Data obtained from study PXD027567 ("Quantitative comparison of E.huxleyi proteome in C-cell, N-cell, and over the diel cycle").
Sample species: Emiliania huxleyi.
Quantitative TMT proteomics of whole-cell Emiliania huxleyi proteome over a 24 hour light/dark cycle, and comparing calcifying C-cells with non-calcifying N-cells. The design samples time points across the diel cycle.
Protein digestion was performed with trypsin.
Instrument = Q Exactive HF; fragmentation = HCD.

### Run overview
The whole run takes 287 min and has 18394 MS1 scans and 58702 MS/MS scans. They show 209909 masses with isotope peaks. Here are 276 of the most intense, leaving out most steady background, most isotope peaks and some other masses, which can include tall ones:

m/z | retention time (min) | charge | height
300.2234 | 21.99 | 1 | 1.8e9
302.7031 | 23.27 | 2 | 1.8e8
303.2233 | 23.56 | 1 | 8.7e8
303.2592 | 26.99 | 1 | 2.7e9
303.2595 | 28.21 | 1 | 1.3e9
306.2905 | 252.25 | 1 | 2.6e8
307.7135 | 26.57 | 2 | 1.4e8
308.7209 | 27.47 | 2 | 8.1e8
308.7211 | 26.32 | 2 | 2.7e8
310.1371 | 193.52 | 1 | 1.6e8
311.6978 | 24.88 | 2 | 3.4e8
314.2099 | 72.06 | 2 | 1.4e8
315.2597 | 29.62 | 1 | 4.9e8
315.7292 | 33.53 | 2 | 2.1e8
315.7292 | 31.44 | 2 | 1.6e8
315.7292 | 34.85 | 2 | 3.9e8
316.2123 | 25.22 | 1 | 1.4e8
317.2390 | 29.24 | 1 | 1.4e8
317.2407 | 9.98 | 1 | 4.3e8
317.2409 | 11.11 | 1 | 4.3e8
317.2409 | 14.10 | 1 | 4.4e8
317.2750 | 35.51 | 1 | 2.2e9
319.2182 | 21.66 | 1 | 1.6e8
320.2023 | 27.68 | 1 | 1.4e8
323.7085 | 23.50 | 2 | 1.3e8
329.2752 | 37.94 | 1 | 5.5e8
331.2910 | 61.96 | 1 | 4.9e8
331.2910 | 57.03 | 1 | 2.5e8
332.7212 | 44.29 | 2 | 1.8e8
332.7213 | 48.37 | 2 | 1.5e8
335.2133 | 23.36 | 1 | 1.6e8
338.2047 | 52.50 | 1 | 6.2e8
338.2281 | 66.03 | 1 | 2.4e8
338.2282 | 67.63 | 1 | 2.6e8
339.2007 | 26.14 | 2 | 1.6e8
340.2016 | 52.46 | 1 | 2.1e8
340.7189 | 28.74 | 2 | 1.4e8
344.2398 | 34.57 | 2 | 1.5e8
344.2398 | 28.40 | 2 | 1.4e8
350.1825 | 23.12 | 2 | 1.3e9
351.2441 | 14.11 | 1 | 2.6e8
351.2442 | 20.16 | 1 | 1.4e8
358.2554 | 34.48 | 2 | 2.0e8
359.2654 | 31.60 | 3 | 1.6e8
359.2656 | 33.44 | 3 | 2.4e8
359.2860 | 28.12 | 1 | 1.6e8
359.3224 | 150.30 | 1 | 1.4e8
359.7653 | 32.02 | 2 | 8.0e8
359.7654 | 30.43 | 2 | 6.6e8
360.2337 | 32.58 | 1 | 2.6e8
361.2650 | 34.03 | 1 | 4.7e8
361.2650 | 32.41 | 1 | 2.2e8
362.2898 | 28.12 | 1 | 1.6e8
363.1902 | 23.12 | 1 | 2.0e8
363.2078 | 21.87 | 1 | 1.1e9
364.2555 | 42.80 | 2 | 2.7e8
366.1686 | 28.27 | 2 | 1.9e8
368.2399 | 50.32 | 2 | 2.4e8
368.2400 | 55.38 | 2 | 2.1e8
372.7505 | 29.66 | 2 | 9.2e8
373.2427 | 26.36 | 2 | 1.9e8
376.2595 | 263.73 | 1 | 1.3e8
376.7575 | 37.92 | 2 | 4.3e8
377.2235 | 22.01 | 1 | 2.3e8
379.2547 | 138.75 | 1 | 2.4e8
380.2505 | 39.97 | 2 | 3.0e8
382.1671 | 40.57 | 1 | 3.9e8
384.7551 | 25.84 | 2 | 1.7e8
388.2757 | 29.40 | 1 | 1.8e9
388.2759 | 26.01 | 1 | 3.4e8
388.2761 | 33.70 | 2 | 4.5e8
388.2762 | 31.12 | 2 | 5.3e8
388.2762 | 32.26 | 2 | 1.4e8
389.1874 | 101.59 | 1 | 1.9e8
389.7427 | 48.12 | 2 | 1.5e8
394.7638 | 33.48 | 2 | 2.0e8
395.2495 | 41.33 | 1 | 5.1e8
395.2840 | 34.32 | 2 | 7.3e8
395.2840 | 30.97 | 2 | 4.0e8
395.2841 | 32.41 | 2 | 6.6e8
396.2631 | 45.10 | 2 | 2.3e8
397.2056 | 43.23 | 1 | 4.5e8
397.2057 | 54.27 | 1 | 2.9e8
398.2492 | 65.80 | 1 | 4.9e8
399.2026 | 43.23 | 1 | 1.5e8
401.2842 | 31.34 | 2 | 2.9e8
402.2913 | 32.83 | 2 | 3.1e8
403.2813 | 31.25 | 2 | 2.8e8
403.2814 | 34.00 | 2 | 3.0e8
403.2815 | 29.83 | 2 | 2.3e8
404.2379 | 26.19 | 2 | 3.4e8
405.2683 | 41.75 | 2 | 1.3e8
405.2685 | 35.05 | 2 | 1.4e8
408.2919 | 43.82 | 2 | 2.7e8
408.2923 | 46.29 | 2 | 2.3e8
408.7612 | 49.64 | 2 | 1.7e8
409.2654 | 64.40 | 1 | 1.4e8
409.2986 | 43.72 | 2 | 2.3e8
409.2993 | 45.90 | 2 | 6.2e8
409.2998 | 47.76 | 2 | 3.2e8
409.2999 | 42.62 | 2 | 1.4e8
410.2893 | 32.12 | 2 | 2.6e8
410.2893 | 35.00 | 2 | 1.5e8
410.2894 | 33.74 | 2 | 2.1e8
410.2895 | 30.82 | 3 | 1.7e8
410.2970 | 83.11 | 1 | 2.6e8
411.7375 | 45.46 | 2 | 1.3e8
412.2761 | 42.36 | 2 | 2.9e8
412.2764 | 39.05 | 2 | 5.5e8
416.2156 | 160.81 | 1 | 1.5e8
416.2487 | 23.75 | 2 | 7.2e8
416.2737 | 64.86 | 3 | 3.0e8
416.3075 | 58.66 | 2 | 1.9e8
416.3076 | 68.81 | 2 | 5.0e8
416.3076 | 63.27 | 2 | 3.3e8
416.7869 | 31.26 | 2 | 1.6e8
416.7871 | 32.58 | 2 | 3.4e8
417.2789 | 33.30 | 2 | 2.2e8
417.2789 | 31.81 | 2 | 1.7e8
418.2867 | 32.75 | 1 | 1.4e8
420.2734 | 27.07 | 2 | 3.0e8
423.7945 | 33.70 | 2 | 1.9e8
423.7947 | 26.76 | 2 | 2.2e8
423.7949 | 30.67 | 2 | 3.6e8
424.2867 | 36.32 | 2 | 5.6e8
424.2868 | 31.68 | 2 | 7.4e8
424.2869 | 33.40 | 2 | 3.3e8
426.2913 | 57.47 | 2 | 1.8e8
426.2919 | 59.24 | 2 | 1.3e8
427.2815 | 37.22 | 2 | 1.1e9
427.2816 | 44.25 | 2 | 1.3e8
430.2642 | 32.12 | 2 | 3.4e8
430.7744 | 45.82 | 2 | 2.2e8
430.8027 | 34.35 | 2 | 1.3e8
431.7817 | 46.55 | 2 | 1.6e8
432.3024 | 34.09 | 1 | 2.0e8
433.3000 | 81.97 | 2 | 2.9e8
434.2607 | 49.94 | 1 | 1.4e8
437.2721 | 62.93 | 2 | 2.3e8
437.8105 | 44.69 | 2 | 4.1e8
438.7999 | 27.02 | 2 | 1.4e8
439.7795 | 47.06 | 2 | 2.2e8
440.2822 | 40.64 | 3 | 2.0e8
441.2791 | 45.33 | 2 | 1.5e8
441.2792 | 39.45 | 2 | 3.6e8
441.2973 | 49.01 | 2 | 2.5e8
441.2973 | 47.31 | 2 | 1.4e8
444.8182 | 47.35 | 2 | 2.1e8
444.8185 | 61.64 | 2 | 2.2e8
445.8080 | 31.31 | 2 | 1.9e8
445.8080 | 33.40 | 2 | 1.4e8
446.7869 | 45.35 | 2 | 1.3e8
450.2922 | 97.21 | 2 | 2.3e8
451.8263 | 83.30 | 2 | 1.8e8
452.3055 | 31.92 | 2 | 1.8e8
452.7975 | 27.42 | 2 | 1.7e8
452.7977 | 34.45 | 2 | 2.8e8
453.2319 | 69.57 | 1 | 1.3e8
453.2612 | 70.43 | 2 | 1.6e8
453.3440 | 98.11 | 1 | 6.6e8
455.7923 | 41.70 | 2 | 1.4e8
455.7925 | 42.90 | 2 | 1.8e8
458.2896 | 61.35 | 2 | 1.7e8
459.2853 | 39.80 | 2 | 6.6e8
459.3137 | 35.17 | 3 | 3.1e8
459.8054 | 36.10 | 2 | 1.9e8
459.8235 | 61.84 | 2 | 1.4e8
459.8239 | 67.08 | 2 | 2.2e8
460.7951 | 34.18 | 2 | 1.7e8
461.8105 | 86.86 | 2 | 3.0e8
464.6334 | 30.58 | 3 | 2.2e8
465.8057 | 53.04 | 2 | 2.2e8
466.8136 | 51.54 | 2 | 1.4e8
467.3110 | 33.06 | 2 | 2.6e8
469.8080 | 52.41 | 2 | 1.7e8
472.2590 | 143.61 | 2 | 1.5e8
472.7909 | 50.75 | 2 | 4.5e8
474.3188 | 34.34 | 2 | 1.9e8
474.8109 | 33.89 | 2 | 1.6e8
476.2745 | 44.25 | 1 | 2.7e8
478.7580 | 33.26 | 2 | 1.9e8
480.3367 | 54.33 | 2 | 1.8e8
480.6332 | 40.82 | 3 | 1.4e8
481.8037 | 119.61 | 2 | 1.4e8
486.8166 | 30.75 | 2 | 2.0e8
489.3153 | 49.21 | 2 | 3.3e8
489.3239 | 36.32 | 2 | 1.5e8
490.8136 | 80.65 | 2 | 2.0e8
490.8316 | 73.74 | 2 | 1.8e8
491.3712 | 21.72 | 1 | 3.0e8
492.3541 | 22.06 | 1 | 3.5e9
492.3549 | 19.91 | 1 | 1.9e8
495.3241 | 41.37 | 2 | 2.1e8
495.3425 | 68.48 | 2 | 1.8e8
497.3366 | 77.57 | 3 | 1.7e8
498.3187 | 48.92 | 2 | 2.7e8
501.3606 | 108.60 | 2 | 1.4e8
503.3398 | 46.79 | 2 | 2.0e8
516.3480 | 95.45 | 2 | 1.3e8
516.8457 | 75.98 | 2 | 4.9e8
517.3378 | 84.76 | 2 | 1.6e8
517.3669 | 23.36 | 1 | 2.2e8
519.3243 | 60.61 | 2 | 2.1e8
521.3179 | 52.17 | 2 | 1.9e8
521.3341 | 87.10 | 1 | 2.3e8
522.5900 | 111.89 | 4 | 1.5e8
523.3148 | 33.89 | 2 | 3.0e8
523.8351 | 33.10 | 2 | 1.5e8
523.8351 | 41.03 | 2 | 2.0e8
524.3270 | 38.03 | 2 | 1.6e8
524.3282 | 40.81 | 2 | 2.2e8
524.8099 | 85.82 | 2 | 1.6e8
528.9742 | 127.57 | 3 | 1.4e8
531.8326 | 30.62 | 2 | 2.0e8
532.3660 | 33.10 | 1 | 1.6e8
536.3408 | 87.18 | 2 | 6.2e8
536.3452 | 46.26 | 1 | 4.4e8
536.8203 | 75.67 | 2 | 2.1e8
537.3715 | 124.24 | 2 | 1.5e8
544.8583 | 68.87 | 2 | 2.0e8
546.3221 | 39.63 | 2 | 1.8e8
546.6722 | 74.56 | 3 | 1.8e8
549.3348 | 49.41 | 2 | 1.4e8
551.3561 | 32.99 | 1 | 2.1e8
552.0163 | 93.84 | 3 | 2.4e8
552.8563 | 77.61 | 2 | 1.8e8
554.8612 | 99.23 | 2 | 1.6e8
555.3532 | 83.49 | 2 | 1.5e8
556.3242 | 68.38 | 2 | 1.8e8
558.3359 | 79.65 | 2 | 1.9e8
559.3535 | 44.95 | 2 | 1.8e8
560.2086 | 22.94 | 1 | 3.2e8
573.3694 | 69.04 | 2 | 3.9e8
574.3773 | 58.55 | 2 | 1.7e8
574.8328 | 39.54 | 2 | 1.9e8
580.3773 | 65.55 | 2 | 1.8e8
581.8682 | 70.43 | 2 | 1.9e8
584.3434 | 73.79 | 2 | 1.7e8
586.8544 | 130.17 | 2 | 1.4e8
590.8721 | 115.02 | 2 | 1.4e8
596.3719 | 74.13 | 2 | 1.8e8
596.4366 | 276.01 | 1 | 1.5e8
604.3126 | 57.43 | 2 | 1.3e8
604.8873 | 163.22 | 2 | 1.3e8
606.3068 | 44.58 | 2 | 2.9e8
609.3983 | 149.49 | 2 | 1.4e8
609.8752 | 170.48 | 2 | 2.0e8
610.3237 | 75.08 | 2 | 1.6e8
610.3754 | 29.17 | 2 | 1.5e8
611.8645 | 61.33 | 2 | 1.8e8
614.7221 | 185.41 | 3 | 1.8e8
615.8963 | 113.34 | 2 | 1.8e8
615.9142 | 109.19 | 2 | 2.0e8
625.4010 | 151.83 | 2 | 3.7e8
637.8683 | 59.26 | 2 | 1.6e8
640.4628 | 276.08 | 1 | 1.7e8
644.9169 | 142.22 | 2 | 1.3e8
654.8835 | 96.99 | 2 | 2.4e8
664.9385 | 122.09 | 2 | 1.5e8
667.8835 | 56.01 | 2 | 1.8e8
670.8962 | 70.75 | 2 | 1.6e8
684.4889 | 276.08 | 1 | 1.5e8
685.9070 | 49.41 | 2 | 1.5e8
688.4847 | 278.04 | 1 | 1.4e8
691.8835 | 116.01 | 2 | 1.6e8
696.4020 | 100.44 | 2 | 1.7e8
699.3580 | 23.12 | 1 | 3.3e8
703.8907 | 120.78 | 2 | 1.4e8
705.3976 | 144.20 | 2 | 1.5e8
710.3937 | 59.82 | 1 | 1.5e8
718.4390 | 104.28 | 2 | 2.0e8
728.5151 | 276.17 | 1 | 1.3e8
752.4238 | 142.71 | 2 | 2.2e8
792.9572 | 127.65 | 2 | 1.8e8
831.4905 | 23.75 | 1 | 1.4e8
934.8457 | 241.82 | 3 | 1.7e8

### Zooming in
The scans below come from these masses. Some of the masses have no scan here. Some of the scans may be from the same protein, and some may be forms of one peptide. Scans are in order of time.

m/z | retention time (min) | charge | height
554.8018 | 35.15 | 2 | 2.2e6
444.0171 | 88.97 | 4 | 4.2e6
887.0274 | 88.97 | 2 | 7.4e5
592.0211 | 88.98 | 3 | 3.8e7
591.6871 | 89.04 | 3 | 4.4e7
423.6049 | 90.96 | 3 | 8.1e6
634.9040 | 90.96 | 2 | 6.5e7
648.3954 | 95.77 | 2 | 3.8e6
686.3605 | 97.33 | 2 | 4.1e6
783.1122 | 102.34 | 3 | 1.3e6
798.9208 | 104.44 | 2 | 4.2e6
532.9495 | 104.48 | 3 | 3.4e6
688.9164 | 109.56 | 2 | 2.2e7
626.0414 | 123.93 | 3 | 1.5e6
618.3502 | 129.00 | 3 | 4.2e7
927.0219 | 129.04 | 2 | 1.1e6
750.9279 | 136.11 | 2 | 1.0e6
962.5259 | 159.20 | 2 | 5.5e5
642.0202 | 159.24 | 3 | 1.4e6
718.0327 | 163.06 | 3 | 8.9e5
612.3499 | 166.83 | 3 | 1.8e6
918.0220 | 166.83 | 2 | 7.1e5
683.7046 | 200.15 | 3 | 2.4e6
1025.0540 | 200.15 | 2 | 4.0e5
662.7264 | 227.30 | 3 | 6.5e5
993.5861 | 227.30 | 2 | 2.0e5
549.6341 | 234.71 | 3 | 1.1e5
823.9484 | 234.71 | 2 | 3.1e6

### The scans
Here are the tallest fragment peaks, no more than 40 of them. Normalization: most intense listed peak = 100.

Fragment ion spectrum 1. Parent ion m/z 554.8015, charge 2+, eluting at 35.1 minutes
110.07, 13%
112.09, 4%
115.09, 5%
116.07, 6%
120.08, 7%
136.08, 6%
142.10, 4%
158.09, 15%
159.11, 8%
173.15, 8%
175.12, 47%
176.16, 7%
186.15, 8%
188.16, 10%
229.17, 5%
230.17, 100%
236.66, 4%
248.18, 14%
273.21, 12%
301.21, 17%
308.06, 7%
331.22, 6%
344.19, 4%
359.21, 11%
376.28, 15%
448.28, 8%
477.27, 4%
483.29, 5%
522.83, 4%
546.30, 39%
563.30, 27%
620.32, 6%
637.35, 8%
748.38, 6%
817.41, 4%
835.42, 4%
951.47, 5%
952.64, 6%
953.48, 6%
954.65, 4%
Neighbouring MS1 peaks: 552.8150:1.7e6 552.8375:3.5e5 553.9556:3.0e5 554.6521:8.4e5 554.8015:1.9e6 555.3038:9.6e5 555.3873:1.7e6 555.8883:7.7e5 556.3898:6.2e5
Best candidate: [TMT6plex]-AFDGQSVR, confident
From: Thioredoxin domain-containing protein (EMIHUDRAFT_469085, R1EYQ5)
Annotation: 175.12 y1; 546.30 y5; 301.21 b1; 448.28 b2; 563.30 b3; 620.32 b4; 748.38 b5; 835.42 b6; 158.09 y1-NH3; 344.19 y3-NH3; 817.41 b6-H2O; 273.21 a1; 112.09 R-NH3 immonium; 120.08 F immonium; 230.17 tag ion

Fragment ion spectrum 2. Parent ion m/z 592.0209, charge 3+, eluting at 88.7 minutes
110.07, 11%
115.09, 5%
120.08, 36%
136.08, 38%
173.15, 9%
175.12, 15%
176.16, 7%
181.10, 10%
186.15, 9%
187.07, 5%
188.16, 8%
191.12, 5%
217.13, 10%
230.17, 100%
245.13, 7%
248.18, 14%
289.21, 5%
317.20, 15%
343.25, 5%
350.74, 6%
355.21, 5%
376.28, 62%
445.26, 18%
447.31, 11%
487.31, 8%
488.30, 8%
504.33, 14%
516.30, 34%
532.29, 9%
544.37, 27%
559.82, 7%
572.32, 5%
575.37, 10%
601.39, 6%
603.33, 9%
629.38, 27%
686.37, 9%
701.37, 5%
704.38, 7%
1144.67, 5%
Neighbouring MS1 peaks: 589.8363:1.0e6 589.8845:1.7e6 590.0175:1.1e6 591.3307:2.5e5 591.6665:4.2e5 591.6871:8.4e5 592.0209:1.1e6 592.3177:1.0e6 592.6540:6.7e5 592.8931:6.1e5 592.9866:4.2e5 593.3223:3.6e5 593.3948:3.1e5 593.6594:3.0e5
Best candidate: [TMT6plex]-SQALPFAERPAK[TMT6plex] at M+1, confident
From: Light harvesting protein (EHUX00137_LOCUS37732, A0A7S3TG01)
Annotation: 376.28 y1; 447.31 y2; 544.37 y3; 350.74 y4^2; 1144.67 y8; 317.20 b1; 445.26 b2; 516.30 b3; 629.38 b4; 289.21 a1; 488.30 a3; 601.39 a4; 217.13 internal PF-CO; 245.13 internal PF; 120.08 F immonium; 230.17 tag ion

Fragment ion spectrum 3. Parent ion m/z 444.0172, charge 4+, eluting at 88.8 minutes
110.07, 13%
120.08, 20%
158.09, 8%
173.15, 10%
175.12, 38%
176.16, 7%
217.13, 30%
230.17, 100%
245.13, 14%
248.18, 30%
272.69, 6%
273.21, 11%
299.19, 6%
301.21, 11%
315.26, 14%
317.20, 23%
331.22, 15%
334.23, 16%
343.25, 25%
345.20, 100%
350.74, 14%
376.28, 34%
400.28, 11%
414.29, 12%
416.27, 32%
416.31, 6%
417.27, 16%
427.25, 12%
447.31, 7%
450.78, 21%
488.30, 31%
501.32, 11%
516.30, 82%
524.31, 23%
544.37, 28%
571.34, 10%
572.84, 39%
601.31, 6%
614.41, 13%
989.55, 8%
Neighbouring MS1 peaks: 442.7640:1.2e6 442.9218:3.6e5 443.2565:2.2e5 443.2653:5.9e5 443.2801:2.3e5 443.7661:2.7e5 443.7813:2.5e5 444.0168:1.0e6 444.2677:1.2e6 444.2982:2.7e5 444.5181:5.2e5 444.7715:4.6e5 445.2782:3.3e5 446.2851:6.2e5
Best candidate: [TMT6plex]-SQALPFAERPAK[TMT6plex], confident
From: Light harvesting protein (EHUX00137_LOCUS37732, A0A7S3TG01)
Annotation: 376.28 y1; 447.31 y2; 544.37 y3; 272.69 y3^2; 350.74 y4^2; 450.78 y6^2; 524.31 y7^2; 572.84 y8^2; 317.20 b1; 516.30 b3; 427.25 b2-H2O; 417.27 a2; 488.30 a3; 601.31 internal PFAER; 120.08 F immonium; 230.17 tag ion

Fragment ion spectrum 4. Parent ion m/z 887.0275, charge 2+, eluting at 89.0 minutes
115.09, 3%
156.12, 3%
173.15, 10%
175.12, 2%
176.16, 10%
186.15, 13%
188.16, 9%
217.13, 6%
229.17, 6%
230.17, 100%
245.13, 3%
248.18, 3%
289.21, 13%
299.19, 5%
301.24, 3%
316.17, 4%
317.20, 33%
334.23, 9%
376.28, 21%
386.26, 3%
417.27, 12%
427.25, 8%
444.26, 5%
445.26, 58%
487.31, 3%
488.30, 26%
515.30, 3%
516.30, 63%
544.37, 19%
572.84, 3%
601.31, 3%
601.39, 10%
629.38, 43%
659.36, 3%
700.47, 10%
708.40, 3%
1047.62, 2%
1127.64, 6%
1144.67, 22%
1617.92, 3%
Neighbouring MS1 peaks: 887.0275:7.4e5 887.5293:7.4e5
The same neutral mass as scan 3, at another charge and at about the same time. Shared peaks include that scan's b1, b3, y1, y3 and y8^2.
Best candidate: [TMT6plex]-SQALPFAERPAK[TMT6plex], confident
From: Light harvesting protein (EHUX00137_LOCUS37732, A0A7S3TG01)
Annotation: 376.28 y1; 544.37 y3; 700.47 y4; 1047.62 y7; 1144.67 y8; 572.84 y8^2; 317.20 b1; 445.26 b2; 516.30 b3; 629.38 b4; 1127.64 y8-NH3; 427.25 b2-H2O; 289.21 a1; 417.27 a2; 488.30 a3; 601.39 a4; 217.13 internal PF-CO; 245.13 internal PF; 316.17 internal PFA; 601.31 internal PFAER; 230.17 tag ion

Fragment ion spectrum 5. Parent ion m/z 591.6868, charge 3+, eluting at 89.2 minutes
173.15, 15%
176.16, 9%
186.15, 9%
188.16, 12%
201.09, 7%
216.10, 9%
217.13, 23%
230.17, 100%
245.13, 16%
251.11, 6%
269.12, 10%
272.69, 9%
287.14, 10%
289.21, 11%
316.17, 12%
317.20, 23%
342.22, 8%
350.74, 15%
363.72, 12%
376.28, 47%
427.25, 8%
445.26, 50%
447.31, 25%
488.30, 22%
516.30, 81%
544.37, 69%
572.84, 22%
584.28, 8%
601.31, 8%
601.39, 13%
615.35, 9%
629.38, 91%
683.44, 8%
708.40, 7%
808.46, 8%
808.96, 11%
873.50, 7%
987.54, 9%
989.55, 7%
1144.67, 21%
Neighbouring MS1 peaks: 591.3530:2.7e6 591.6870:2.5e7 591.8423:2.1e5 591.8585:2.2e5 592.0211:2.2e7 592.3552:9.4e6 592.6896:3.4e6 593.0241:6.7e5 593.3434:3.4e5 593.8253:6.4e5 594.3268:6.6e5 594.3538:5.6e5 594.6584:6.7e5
The same neutral mass as scan 3, at another charge and at about the same time. Recurring here: scan 3's b1, b3, y1, y2, y3, y3^2, y4^2 and y8^2.
Best candidate: [TMT6plex]-SQALPFAERPAK[TMT6plex], confident
From: Light harvesting protein (EHUX00137_LOCUS37732, A0A7S3TG01)
Annotation: 376.28 y1; 447.31 y2; 544.37 y3; 272.69 y3^2; 350.74 y4^2; 1144.67 y8; 572.84 y8^2; 317.20 b1; 445.26 b2; 516.30 b3; 629.38 b4; 873.50 b6; 615.35 b9^2; 683.44 y4-NH3; 342.22 y4-NH3^2; 427.25 b2-H2O; 289.21 a1; 488.30 a3; 601.39 a4; 201.09 internal AE; 217.13 internal PF-CO; 245.13 internal PF; 316.17 internal PFA; 601.31 internal PFAER; 230.17 tag ion

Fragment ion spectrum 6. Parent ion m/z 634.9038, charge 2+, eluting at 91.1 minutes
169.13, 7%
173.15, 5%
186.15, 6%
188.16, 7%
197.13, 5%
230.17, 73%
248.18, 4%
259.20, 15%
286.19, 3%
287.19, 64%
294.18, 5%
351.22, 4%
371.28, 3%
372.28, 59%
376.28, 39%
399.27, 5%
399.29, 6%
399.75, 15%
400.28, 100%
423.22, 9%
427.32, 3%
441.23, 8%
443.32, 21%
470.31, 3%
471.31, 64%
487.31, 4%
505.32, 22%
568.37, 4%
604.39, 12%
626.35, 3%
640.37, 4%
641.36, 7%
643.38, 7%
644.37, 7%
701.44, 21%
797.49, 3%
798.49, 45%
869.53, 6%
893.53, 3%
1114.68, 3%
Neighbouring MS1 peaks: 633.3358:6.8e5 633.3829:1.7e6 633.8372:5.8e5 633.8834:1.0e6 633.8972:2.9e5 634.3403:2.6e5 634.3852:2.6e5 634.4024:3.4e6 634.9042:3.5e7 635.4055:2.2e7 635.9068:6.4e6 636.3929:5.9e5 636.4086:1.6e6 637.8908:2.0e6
Best candidate: [TMT6plex]-GLAPPVEK[TMT6plex], confident
From: Light harvesting protein (EHUX00137_LOCUS37732, A0A7S3TG01)
Annotation: 376.28 y1; 505.32 y2; 604.39 y3; 701.44 y4; 351.22 y4^2; 798.49 y5; 399.75 y5^2; 869.53 y6; 287.19 b1; 400.28 b2; 471.31 b3; 568.37 b4; 893.53 b7; 487.31 y2-H2O; 259.20 a1; 372.28 a2; 443.32 a3; 169.13 internal PV-CO; 197.13 internal PV; 294.18 internal PPV; 423.22 internal PPVE; 230.17 tag ion

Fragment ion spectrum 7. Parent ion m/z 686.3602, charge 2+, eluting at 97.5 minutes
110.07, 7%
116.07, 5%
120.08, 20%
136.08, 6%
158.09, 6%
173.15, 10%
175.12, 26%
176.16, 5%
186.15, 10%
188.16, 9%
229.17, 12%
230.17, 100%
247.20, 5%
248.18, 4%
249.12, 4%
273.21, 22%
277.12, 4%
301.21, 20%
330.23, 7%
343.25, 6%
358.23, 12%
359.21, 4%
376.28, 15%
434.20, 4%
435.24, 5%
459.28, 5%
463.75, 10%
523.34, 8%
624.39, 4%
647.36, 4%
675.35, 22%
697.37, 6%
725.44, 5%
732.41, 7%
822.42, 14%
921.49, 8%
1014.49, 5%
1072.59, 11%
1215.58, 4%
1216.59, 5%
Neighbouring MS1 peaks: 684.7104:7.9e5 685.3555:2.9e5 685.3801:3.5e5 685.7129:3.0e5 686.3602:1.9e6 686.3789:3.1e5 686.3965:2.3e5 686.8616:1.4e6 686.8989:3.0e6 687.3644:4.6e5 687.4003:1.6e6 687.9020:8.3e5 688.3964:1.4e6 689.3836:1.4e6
Best candidate: [TMT6plex]-QTSEFVFER, confident
From: Acetyl-CoA dehydrogenase-like C-terminal domain-containing protein (EMIHUDRAFT_125162, R1CW86)
Annotation: 175.12 y1; 697.37 y5; 1014.49 y8; 358.23 b1; 459.28 b2; 675.35 b4; 822.42 b5; 921.49 b6; 158.09 y1-NH3; 434.20 y3-NH3; 330.23 a1; 647.36 a4; 120.08 F immonium; 230.17 tag ion

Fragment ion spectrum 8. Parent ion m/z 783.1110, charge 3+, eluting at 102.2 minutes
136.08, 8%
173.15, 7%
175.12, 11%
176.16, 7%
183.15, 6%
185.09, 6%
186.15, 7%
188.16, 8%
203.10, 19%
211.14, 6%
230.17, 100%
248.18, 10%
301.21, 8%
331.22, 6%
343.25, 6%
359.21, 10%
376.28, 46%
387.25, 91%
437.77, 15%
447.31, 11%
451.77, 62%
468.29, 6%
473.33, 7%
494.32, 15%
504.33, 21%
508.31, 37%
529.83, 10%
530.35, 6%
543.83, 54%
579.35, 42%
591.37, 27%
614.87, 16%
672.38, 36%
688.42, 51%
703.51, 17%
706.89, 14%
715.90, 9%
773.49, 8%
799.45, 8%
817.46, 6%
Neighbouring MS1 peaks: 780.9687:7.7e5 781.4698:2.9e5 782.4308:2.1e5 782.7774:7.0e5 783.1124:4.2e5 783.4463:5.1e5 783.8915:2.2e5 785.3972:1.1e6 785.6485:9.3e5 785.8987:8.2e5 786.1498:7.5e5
Best candidate: [TMT6plex]-K[TMT6plex]ADELAAADSVEPSGAK[TMT6plex] at M+1, confident
From: Thioredoxin domain-containing protein (EMIHUDRAFT_469085, R1EYQ5)
Annotation: 376.28 y1; 447.31 y2; 504.33 y3; 591.37 y4; 688.42 y5; 817.46 y6; 773.49 b3; 387.25 b3^2; 451.77 b4^2; 508.31 b5^2; 543.83 b6^2; 579.35 b7^2; 614.87 b8^2; 672.38 b9^2; 715.90 b10^2; 799.45 y6-H2O; 706.89 b10-H2O^2; 185.09 internal PS; 230.17 tag ion

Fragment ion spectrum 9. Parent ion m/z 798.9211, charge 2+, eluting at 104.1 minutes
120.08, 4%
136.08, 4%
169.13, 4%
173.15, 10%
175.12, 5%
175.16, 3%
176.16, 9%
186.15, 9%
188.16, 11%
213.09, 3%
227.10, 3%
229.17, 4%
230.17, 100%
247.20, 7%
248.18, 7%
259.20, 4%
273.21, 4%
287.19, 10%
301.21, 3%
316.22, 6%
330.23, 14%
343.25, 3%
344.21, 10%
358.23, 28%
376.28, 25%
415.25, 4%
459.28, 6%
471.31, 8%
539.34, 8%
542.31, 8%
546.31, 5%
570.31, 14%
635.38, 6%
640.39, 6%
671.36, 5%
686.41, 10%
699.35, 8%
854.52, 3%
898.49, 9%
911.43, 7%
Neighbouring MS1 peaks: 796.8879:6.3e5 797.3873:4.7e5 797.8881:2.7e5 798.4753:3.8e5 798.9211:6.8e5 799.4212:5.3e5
Best candidate: [TMT6plex]-GGPEEPDFYK[TMT6plex], confident
From: Acetyl-CoA dehydrogenase-like C-terminal domain-containing protein (EMIHUDRAFT_125162, R1CW86)
Annotation: 376.28 y1; 539.34 y2; 686.41 y3; 898.49 y5; 287.19 b1; 344.21 b2; 570.31 b4; 699.35 b5; 911.43 b7; 259.20 a1; 316.22 a2; 542.31 a4; 671.36 a5; 120.08 F immonium; 136.08 Y immonium; 230.17 tag ion

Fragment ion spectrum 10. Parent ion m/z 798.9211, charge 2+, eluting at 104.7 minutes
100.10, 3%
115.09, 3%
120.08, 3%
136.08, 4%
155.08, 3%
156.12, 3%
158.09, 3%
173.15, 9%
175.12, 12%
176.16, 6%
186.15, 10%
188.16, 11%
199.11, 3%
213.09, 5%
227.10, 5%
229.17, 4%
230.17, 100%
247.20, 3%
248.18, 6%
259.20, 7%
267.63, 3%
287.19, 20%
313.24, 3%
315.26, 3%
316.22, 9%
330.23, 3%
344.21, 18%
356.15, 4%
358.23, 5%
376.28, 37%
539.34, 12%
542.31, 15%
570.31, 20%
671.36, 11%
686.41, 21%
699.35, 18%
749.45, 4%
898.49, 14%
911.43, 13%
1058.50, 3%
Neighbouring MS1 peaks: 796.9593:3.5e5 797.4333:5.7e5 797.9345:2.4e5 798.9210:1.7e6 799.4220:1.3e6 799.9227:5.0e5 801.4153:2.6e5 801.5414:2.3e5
The same precursor as scan 9. The peaks in common include scan 9's b2, b4, b5, b7, y1, y2, y3 and y5.
Best candidate: [TMT6plex]-GGPEEPDFYK[TMT6plex], confident
From: Acetyl-CoA dehydrogenase-like C-terminal domain-containing protein (EMIHUDRAFT_125162, R1CW86)
Annotation: 376.28 y1; 539.34 y2; 686.41 y3; 898.49 y5; 287.19 b1; 344.21 b2; 570.31 b4; 699.35 b5; 911.43 b7; 1058.50 b8; 259.20 a1; 316.22 a2; 542.31 a4; 671.36 a5; 155.08 internal GP; 199.11 internal PE-CO; 213.09 internal PD; 227.10 internal PE; 356.15 internal PEE; 120.08 F immonium; 136.08 Y immonium; 230.17 tag ion

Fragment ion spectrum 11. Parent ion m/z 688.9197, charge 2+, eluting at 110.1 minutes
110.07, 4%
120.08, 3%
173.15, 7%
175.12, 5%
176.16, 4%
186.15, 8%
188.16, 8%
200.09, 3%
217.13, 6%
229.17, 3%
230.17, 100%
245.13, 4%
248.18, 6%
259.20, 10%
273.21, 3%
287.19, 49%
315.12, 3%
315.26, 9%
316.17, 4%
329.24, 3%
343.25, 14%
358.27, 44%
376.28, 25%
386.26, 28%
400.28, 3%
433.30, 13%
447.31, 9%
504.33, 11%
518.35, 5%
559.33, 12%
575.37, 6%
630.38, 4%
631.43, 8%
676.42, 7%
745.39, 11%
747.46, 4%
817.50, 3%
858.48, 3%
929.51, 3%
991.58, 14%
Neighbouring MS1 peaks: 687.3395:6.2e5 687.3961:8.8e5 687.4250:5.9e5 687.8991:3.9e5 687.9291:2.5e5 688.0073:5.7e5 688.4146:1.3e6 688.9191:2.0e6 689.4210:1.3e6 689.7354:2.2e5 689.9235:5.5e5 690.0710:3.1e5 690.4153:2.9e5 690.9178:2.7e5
Best candidate: [TMT6plex]-GVPFATAAGK[TMT6plex], confident
From: tRNA-binding domain-containing protein (EHUX00137_LOCUS25171, A0A7S3SQR5)
Annotation: 376.28 y1; 433.30 y2; 504.33 y3; 575.37 y4; 676.42 y5; 747.46 y6; 991.58 y8; 287.19 b1; 386.26 b2; 630.38 b4; 259.20 a1; 358.27 a2; 217.13 internal PF-CO; 245.13 internal PF; 316.17 internal PFA; 120.08 F immonium; 230.17 tag ion
Probably mixed in: [TMT6plex]-ITDADLAAK[TMT6plex], 2+, precursor 688.42. Ions: 447.31 y2; 518.35 y3; 559.33 b3; 631.43 y4; 745.39 b5; 817.50 y6; 858.48 b6; 929.51 b7

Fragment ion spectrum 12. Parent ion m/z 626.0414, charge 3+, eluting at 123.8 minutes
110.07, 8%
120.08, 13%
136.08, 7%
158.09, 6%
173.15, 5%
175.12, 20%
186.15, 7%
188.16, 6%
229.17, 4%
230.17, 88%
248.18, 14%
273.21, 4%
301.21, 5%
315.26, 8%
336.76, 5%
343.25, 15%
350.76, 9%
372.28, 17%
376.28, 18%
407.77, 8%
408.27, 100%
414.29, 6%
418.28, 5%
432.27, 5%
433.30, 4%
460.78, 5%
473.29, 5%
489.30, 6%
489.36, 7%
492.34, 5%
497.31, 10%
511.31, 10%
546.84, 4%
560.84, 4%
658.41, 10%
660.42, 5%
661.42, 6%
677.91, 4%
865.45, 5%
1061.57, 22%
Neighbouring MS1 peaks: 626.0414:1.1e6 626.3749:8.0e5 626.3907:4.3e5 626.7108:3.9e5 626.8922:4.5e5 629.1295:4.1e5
Best candidate: [TMT6plex]-IK[TMT6plex]DPVAGTNFVTR, confident
From: Violaxanthin de-epoxidase (VDE, R1DJ81)
Annotation: 175.12 y1; 865.45 y8; 1061.57 y10; 343.25 b1; 350.76 b2^2; 408.27 b3^2; 677.91 b9^2; 158.09 y1-NH3; 315.26 a1; 473.29 internal K[TMT6plex]D; 120.08 F immonium; 230.17 tag ion

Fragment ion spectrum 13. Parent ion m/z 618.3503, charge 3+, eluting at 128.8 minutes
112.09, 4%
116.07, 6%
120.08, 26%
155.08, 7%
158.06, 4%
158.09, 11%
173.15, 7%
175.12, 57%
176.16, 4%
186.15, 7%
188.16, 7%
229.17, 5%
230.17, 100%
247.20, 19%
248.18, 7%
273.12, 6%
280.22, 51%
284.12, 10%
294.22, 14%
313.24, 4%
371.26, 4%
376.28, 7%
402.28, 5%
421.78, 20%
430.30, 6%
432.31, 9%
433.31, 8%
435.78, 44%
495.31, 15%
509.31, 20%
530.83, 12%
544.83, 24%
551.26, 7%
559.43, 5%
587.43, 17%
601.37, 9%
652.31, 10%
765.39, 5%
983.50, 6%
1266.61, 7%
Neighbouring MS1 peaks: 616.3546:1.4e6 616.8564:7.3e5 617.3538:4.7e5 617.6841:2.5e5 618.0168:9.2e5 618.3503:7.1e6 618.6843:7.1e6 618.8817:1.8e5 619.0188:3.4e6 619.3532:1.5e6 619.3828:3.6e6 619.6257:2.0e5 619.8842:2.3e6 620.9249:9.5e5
Best candidate: [TMT6plex]-K[TMT6plex]PGEFALTGGFDR, confident
From: Light harvesting protein (EHUX00137_LOCUS37732, A0A7S3TG01)
Annotation: 175.12 y1; 551.26 y5; 652.31 y6; 765.39 y7; 983.50 y9; 1266.61 y12; 587.43 b1; 294.22 b1^2; 371.26 b3^2; 435.78 b4^2; 509.31 b5^2; 544.83 b6^2; 601.37 b7^2; 158.09 y1-NH3; 273.12 y2-NH3; 559.43 a1; 155.08 internal PG; 284.12 internal PGE; 112.09 R-NH3 immonium; 120.08 F immonium; 230.17 tag ion

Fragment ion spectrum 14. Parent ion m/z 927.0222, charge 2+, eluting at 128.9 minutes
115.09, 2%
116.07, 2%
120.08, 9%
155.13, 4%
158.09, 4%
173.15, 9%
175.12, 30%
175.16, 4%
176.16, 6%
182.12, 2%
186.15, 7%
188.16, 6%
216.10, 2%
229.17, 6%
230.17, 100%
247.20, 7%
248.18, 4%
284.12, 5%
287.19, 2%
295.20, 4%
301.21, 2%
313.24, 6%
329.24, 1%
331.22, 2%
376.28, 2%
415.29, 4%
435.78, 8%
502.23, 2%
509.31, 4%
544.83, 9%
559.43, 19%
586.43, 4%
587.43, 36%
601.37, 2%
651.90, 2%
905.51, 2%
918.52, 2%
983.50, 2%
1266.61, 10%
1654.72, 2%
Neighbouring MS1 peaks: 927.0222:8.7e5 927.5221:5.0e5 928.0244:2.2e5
The same neutral mass as scan 13, at another charge and at about the same time. The peaks in common include scan 13's b1, b6^2, b7^2, y1, y9 and y12.
Best candidate: [TMT6plex]-K[TMT6plex]PGEFALTGGFDR, confident
From: Light harvesting protein (EHUX00137_LOCUS37732, A0A7S3TG01)
Annotation: 175.12 y1; 983.50 y9; 1266.61 y12; 587.43 b1; 544.83 b6^2; 601.37 b7^2; 651.90 b8^2; 158.09 y1-NH3; 559.43 a1; 216.10 internal TGG; 284.12 internal PGE; 502.23 internal PGEFA; 120.08 F immonium; 230.17 tag ion

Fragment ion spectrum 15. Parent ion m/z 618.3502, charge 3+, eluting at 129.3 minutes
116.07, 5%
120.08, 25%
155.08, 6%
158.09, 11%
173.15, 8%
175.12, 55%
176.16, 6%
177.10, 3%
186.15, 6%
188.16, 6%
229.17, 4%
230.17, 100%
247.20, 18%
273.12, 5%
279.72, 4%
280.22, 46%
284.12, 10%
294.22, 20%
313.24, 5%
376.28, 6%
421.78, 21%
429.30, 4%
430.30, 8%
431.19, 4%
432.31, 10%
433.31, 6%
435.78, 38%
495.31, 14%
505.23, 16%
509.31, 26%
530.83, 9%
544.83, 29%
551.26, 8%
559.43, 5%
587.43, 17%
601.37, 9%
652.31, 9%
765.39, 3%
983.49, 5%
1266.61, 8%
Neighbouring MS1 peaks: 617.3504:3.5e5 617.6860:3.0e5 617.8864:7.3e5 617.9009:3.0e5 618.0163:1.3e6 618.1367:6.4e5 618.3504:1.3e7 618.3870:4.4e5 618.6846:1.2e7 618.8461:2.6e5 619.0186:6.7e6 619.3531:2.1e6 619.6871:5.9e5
The same precursor as scan 13. Shared peaks include that scan's b6^2, b7^2, y1, y5, y6, y7, y9 and y12.
Best candidate: [TMT6plex]-K[TMT6plex]PGEFALTGGFDR, confident
From: Light harvesting protein (EHUX00137_LOCUS37732, A0A7S3TG01)
Annotation: 175.12 y1; 551.26 y5; 652.31 y6; 765.39 y7; 983.49 y9; 1266.61 y12; 587.43 b1; 294.22 b1^2; 435.78 b4^2; 509.31 b5^2; 544.83 b6^2; 601.37 b7^2; 158.09 y1-NH3; 273.12 y2-NH3; 559.43 a1; 155.08 internal PG; 284.12 internal PGE; 431.19 internal PGEF; 120.08 F immonium; 230.17 tag ion

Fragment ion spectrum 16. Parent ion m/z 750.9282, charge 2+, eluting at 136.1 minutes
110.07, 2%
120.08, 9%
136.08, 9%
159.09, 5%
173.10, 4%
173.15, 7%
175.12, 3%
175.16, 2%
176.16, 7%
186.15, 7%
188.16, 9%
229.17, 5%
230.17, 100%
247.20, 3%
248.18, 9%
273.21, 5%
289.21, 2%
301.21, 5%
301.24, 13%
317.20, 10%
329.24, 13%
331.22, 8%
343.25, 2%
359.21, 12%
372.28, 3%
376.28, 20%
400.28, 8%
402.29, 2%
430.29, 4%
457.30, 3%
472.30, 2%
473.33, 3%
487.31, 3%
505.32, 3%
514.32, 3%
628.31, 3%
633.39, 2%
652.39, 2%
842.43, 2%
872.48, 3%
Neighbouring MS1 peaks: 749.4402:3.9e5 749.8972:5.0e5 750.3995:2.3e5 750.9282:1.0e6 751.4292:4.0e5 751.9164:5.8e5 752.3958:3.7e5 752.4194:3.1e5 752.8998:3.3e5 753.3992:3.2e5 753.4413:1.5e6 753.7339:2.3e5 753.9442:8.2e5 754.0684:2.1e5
Best candidate: [TMT6plex]-VAGGFSTFEK[TMT6plex], confident
From: Violaxanthin de-epoxidase (VDE, R1DJ81)
Annotation: 376.28 y1; 505.32 y2; 652.39 y3; 329.24 b1; 400.28 b2; 457.30 b3; 514.32 b4; 487.31 y2-H2O; 301.24 a1; 372.28 a2; 120.08 F immonium; 230.17 tag ion

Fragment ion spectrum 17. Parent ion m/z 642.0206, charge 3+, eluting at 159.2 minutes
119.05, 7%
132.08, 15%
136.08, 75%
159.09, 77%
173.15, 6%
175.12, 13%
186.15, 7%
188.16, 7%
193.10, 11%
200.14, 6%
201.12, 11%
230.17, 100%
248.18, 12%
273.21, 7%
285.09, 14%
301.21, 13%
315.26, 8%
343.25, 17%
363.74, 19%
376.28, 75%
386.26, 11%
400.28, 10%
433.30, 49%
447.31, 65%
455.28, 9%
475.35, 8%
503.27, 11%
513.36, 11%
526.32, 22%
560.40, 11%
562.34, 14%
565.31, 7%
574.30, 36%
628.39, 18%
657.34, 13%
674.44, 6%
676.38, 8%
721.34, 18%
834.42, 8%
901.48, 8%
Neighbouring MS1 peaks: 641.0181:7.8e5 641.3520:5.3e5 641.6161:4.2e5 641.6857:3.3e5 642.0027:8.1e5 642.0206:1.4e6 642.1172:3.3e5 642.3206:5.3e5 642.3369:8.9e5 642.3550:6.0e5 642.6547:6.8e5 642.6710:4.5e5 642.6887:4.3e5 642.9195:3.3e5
Best candidate: [TMT6plex]-LGIDTGDEGYNLAK[TMT6plex], confident
From: RRM domain-containing protein (EMIHUDRAFT_63012, R1DMS8)
Annotation: 376.28 y1; 447.31 y2; 560.40 y3; 674.44 y4; 343.25 b1; 400.28 b2; 513.36 b3; 628.39 b4; 901.48 b7; 315.26 a1; 136.08 Y immonium; 230.17 tag ion
Probably mixed in: [TMT6plex]-DGTAM[Oxidation]LWDLNEGK[TMT6plex], 3+, precursor 642.00. Ions: 433.30 y2; 503.27 b3; 562.34 y3; 574.30 b4; 676.38 y4; 721.34 b5; 834.42 b6

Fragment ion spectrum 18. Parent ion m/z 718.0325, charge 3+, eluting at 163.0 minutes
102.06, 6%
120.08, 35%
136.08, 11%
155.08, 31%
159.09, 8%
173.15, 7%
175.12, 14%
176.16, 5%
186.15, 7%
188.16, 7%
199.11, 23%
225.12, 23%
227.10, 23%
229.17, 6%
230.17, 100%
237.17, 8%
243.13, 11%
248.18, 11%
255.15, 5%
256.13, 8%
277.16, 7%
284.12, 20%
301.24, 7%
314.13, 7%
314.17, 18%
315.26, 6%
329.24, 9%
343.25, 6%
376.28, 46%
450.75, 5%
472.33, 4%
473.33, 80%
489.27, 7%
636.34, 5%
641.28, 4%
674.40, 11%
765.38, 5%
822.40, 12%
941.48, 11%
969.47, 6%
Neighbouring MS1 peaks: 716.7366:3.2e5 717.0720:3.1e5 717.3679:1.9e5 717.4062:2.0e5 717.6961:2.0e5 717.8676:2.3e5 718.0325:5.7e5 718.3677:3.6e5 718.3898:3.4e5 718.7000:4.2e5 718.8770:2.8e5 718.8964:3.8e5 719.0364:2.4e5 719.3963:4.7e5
Best candidate: [TMT6plex]-VC[Carbamidomethyl]FEGFPGEPESNPK[TMT6plex], confident
From: tRNA-binding domain-containing protein (EHUX00137_LOCUS25171, A0A7S3SQR5)
Annotation: 376.28 y1; 473.33 y2; 237.17 y2^2; 674.40 y4; 450.75 y6^2; 329.24 b1; 489.27 b2; 636.34 b3; 765.38 b4; 822.40 b5; 969.47 b6; 301.24 a1; 941.48 a6; 284.12 internal PGE; 314.13 internal PES; 102.06 E immonium; 120.08 F immonium; 230.17 tag ion

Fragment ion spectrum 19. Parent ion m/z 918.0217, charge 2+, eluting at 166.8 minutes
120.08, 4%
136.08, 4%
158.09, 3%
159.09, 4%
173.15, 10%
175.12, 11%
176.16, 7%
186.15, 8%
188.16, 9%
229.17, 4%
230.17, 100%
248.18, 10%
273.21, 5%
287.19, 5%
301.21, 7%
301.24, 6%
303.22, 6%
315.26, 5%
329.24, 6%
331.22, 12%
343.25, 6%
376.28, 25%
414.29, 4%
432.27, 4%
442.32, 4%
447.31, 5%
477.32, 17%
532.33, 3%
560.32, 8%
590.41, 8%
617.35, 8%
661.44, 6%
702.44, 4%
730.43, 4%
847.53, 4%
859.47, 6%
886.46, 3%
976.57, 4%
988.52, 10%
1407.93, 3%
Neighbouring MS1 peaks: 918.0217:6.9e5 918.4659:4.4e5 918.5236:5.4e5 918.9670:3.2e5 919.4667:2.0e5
Best candidate: [TMT6plex]-TTQGLEEWAITK[TMT6plex], confident
From: Thioredoxin domain-containing protein (EMIHUDRAFT_469085, R1EYQ5)
Annotation: 376.28 y1; 477.32 y2; 590.41 y3; 661.44 y4; 847.53 y5; 976.57 y6; 331.22 b1; 432.27 b2; 560.32 b3; 617.35 b4; 730.43 b5; 859.47 b6; 988.52 b7; 303.22 a1; 532.33 a3; 702.44 a5; 159.09 W immonium; 230.17 tag ion

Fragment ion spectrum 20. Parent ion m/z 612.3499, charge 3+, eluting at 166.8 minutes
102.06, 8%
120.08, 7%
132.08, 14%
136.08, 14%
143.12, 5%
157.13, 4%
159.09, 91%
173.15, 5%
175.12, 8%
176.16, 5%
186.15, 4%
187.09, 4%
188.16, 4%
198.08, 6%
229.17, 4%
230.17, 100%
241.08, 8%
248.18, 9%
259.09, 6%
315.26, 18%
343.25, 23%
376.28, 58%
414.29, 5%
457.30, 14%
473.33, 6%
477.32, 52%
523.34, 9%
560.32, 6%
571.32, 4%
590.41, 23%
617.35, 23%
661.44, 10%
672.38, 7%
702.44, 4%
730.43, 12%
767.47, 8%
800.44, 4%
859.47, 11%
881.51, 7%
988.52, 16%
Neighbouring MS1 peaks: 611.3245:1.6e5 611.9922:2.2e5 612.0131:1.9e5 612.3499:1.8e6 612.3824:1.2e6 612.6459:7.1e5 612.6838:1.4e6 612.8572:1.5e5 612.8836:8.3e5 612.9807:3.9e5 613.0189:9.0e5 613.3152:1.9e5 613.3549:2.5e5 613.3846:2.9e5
Same neutral mass as scan 19, at another charge and at about the same time. Shared peaks include scan 19's b4, b5, b6, b7, y1, y2, y3 and y4.
Best candidate: [TMT6plex]-TTQGLEEWAITK[TMT6plex], confident
From: Thioredoxin domain-containing protein (EMIHUDRAFT_469085, R1EYQ5)
Annotation: 376.28 y1; 477.32 y2; 590.41 y3; 661.44 y4; 560.32 b3; 617.35 b4; 730.43 b5; 859.47 b6; 988.52 b7; 702.44 a5; 241.08 internal EE-H2O; 259.09 internal EE; 102.06 E immonium; 159.09 W immonium; 230.17 tag ion

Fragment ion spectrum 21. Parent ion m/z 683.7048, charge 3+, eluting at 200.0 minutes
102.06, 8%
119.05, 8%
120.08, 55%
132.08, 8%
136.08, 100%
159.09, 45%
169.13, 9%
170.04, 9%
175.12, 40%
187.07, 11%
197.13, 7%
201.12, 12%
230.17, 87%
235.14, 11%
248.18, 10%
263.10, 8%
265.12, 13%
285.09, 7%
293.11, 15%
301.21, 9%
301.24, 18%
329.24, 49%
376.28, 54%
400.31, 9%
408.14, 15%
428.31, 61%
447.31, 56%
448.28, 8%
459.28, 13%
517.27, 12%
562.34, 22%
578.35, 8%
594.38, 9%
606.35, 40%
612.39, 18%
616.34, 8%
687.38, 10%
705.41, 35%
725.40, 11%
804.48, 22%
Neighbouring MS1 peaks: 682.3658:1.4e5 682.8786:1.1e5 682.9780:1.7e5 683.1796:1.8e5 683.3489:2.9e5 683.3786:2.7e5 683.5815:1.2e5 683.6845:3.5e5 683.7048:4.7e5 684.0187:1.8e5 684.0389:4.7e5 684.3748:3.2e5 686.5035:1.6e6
Best candidate: [TMT6plex]-GTAFVVYEDIYDAK[TMT6plex], confident
From: RRM domain-containing protein (EMIHUDRAFT_63012, R1DMS8)
Annotation: 376.28 y1; 447.31 y2; 562.34 y3; 725.40 y4; 459.28 b3; 606.35 b4; 705.41 b5; 804.48 b6; 578.35 a4; 187.07 internal DA; 265.12 internal YE-CO; 293.11 internal YE; 408.14 internal YED; 102.06 E immonium; 120.08 F immonium; 136.08 Y immonium; 230.17 tag ion

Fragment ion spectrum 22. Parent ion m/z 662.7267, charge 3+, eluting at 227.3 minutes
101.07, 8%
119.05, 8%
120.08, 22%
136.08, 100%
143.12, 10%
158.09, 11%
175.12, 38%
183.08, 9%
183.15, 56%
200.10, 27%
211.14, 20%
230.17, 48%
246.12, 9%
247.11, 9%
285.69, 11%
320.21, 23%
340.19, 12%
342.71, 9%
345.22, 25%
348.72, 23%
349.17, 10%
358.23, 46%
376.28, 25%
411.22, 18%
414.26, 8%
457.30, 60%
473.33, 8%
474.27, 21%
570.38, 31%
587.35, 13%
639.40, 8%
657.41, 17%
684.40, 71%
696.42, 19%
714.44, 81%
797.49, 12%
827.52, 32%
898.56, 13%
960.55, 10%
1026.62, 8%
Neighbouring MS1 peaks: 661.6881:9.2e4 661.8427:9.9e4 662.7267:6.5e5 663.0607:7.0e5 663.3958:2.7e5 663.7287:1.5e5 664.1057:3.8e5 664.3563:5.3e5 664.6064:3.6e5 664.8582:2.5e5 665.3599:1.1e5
Best candidate: [TMT6plex]-QVLSGLAQYLPIEAVR, confident
From: tRNA-binding domain-containing protein (EHUX00137_LOCUS25171, A0A7S3SQR5)
Annotation: 175.12 y1; 345.22 y3; 474.27 y4; 587.35 y5; 684.40 y6; 342.71 y6^2; 797.49 y7; 960.55 y8; 358.23 b1; 457.30 b2; 570.38 b3; 657.41 b4; 714.44 b5; 827.52 b6; 898.56 b7; 1026.62 b8; 158.09 y1-NH3; 639.40 b4-H2O; 696.42 b5-H2O; 183.15 internal LP-CO; 200.10 internal AQ; 211.14 internal LP; 340.19 internal PIE; 411.22 internal PIEA; 101.07 Q immonium; 136.08 Y immonium; 230.17 tag ion

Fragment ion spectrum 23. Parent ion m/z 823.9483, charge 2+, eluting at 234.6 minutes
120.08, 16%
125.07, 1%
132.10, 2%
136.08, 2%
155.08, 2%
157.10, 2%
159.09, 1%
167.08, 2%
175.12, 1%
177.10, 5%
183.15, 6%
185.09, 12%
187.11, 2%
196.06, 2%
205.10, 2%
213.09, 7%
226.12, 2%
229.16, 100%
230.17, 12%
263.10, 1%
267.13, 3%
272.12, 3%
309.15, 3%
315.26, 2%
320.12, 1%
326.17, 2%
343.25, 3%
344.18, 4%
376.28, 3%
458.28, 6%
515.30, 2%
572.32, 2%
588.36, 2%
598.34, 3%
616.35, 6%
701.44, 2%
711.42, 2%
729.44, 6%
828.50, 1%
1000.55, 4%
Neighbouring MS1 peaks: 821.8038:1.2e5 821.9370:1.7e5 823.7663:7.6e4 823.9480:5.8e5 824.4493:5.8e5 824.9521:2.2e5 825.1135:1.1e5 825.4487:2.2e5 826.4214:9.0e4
Best candidate: [TMT6plex]-LDGTLVGDVGFDPL, confident
From: Light harvesting protein (EHUX00137_LOCUS37732, A0A7S3TG01)
Annotation: 132.10 y1; 229.16 y2; 344.18 y3; 343.25 b1; 458.28 b2; 515.30 b3; 616.35 b4; 729.44 b5; 828.50 b6; 1000.55 b8; 326.17 y3-H2O; 598.34 b4-H2O; 711.42 b5-H2O; 315.26 a1; 588.36 a4; 701.44 a5; 157.10 internal VG; 177.10 internal GF-CO; 185.09 internal DP-CO; 205.10 internal GF; 213.09 internal DP; 263.10 internal FD; 272.12 internal VGD; 320.12 internal GFD; 120.08 F immonium; 230.17 tag ion

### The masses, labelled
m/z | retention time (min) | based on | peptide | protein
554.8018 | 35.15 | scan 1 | [TMT6plex]-AFDGQSVR | Thioredoxin domain-containing protein (R1EYQ5)
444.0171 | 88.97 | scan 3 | [TMT6plex]-SQALPFAERPAK[TMT6plex] | Light harvesting protein (A0A7S3TG01)
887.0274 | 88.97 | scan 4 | [TMT6plex]-SQALPFAERPAK[TMT6plex] | Light harvesting protein (A0A7S3TG01)
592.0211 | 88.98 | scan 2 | [TMT6plex]-SQALPFAERPAK[TMT6plex] at M+1 | Light harvesting protein (A0A7S3TG01)
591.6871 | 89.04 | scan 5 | [TMT6plex]-SQALPFAERPAK[TMT6plex] | Light harvesting protein (A0A7S3TG01)
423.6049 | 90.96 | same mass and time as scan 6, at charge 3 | [TMT6plex]-GLAPPVEK[TMT6plex] | Light harvesting protein (A0A7S3TG01)
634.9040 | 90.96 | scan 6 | [TMT6plex]-GLAPPVEK[TMT6plex] | Light harvesting protein (A0A7S3TG01)
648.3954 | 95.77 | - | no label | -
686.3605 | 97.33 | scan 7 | [TMT6plex]-QTSEFVFER | Acetyl-CoA dehydrogenase-like C-terminal domain-containing protein (R1CW86)
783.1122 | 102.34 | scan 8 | [TMT6plex]-K[TMT6plex]ADELAAADSVEPSGAK[TMT6plex] at M+1 | Thioredoxin domain-containing protein (R1EYQ5)
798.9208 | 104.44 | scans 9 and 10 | [TMT6plex]-GGPEEPDFYK[TMT6plex] | Acetyl-CoA dehydrogenase-like C-terminal domain-containing protein (R1CW86)
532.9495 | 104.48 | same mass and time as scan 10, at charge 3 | [TMT6plex]-GGPEEPDFYK[TMT6plex] | Acetyl-CoA dehydrogenase-like C-terminal domain-containing protein (R1CW86)
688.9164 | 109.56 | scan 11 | [TMT6plex]-GVPFATAAGK[TMT6plex] | tRNA-binding domain-containing protein (A0A7S3SQR5)
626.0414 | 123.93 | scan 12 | [TMT6plex]-IK[TMT6plex]DPVAGTNFVTR | VDE
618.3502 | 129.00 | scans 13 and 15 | [TMT6plex]-K[TMT6plex]PGEFALTGGFDR | Light harvesting protein (A0A7S3TG01)
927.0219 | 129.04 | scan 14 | [TMT6plex]-K[TMT6plex]PGEFALTGGFDR | Light harvesting protein (A0A7S3TG01)
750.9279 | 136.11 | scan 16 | [TMT6plex]-VAGGFSTFEK[TMT6plex] | VDE
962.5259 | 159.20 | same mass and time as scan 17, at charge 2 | [TMT6plex]-LGIDTGDEGYNLAK[TMT6plex] | RRM domain-containing protein (R1DMS8)
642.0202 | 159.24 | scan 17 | [TMT6plex]-LGIDTGDEGYNLAK[TMT6plex] | RRM domain-containing protein (R1DMS8)
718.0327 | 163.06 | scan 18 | [TMT6plex]-VC[Carbamidomethyl]FEGFPGEPESNPK[TMT6plex] | tRNA-binding domain-containing protein (A0A7S3SQR5)
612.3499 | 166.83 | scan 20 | [TMT6plex]-TTQGLEEWAITK[TMT6plex] | Thioredoxin domain-containing protein (R1EYQ5)
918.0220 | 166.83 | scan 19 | [TMT6plex]-TTQGLEEWAITK[TMT6plex] | Thioredoxin domain-containing protein (R1EYQ5)
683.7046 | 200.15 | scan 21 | [TMT6plex]-GTAFVVYEDIYDAK[TMT6plex] | RRM domain-containing protein (R1DMS8)
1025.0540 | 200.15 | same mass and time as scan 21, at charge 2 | [TMT6plex]-GTAFVVYEDIYDAK[TMT6plex] | RRM domain-containing protein (R1DMS8)
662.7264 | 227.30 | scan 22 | [TMT6plex]-QVLSGLAQYLPIEAVR | tRNA-binding domain-containing protein (A0A7S3SQR5)
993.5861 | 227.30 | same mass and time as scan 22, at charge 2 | [TMT6plex]-QVLSGLAQYLPIEAVR | tRNA-binding domain-containing protein (A0A7S3SQR5)
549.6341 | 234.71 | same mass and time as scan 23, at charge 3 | [TMT6plex]-LDGTLVGDVGFDPL | Light harvesting protein (A0A7S3TG01)
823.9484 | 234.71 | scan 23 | [TMT6plex]-LDGTLVGDVGFDPL | Light harvesting protein (A0A7S3TG01)

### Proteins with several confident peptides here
- Scans 1, 8, 19 and 20: 3 peptides of Thioredoxin domain-containing protein (EMIHUDRAFT_469085, R1EYQ5). These scans cover residues 50-66, 163-170 and 277-288 of its 296 residues.
- Scans 2, 3, 4, 5, 6, 13, 14, 15 and 23: 4 peptides of Light harvesting protein (EHUX00137_LOCUS37732, A0A7S3TG01). These scans cover residues 41-74 and 165-177 of its 251 residues.
- Scans 7, 9 and 10: 2 peptides of Acetyl-CoA dehydrogenase-like C-terminal domain-containing protein (EMIHUDRAFT_125162, R1CW86). These scans cover residues 64-73 and 77-85 of its 118 residues.
- Scans 11, 18 and 22: 3 peptides of tRNA-binding domain-containing protein (EHUX00137_LOCUS25171, A0A7S3SQR5). These scans cover residues 102-117, 165-179 and 206-215 of its 226 residues.
- Scans 12 and 16: 2 peptides of Violaxanthin de-epoxidase (VDE, R1DJ81). These scans cover residues 185-197 and 329-338 of its 399 residues.
- Scans 17 and 21: 2 peptides of RRM domain-containing protein (EMIHUDRAFT_63012, R1DMS8). These scans cover residues 57-70 and 116-129 of its 130 residues.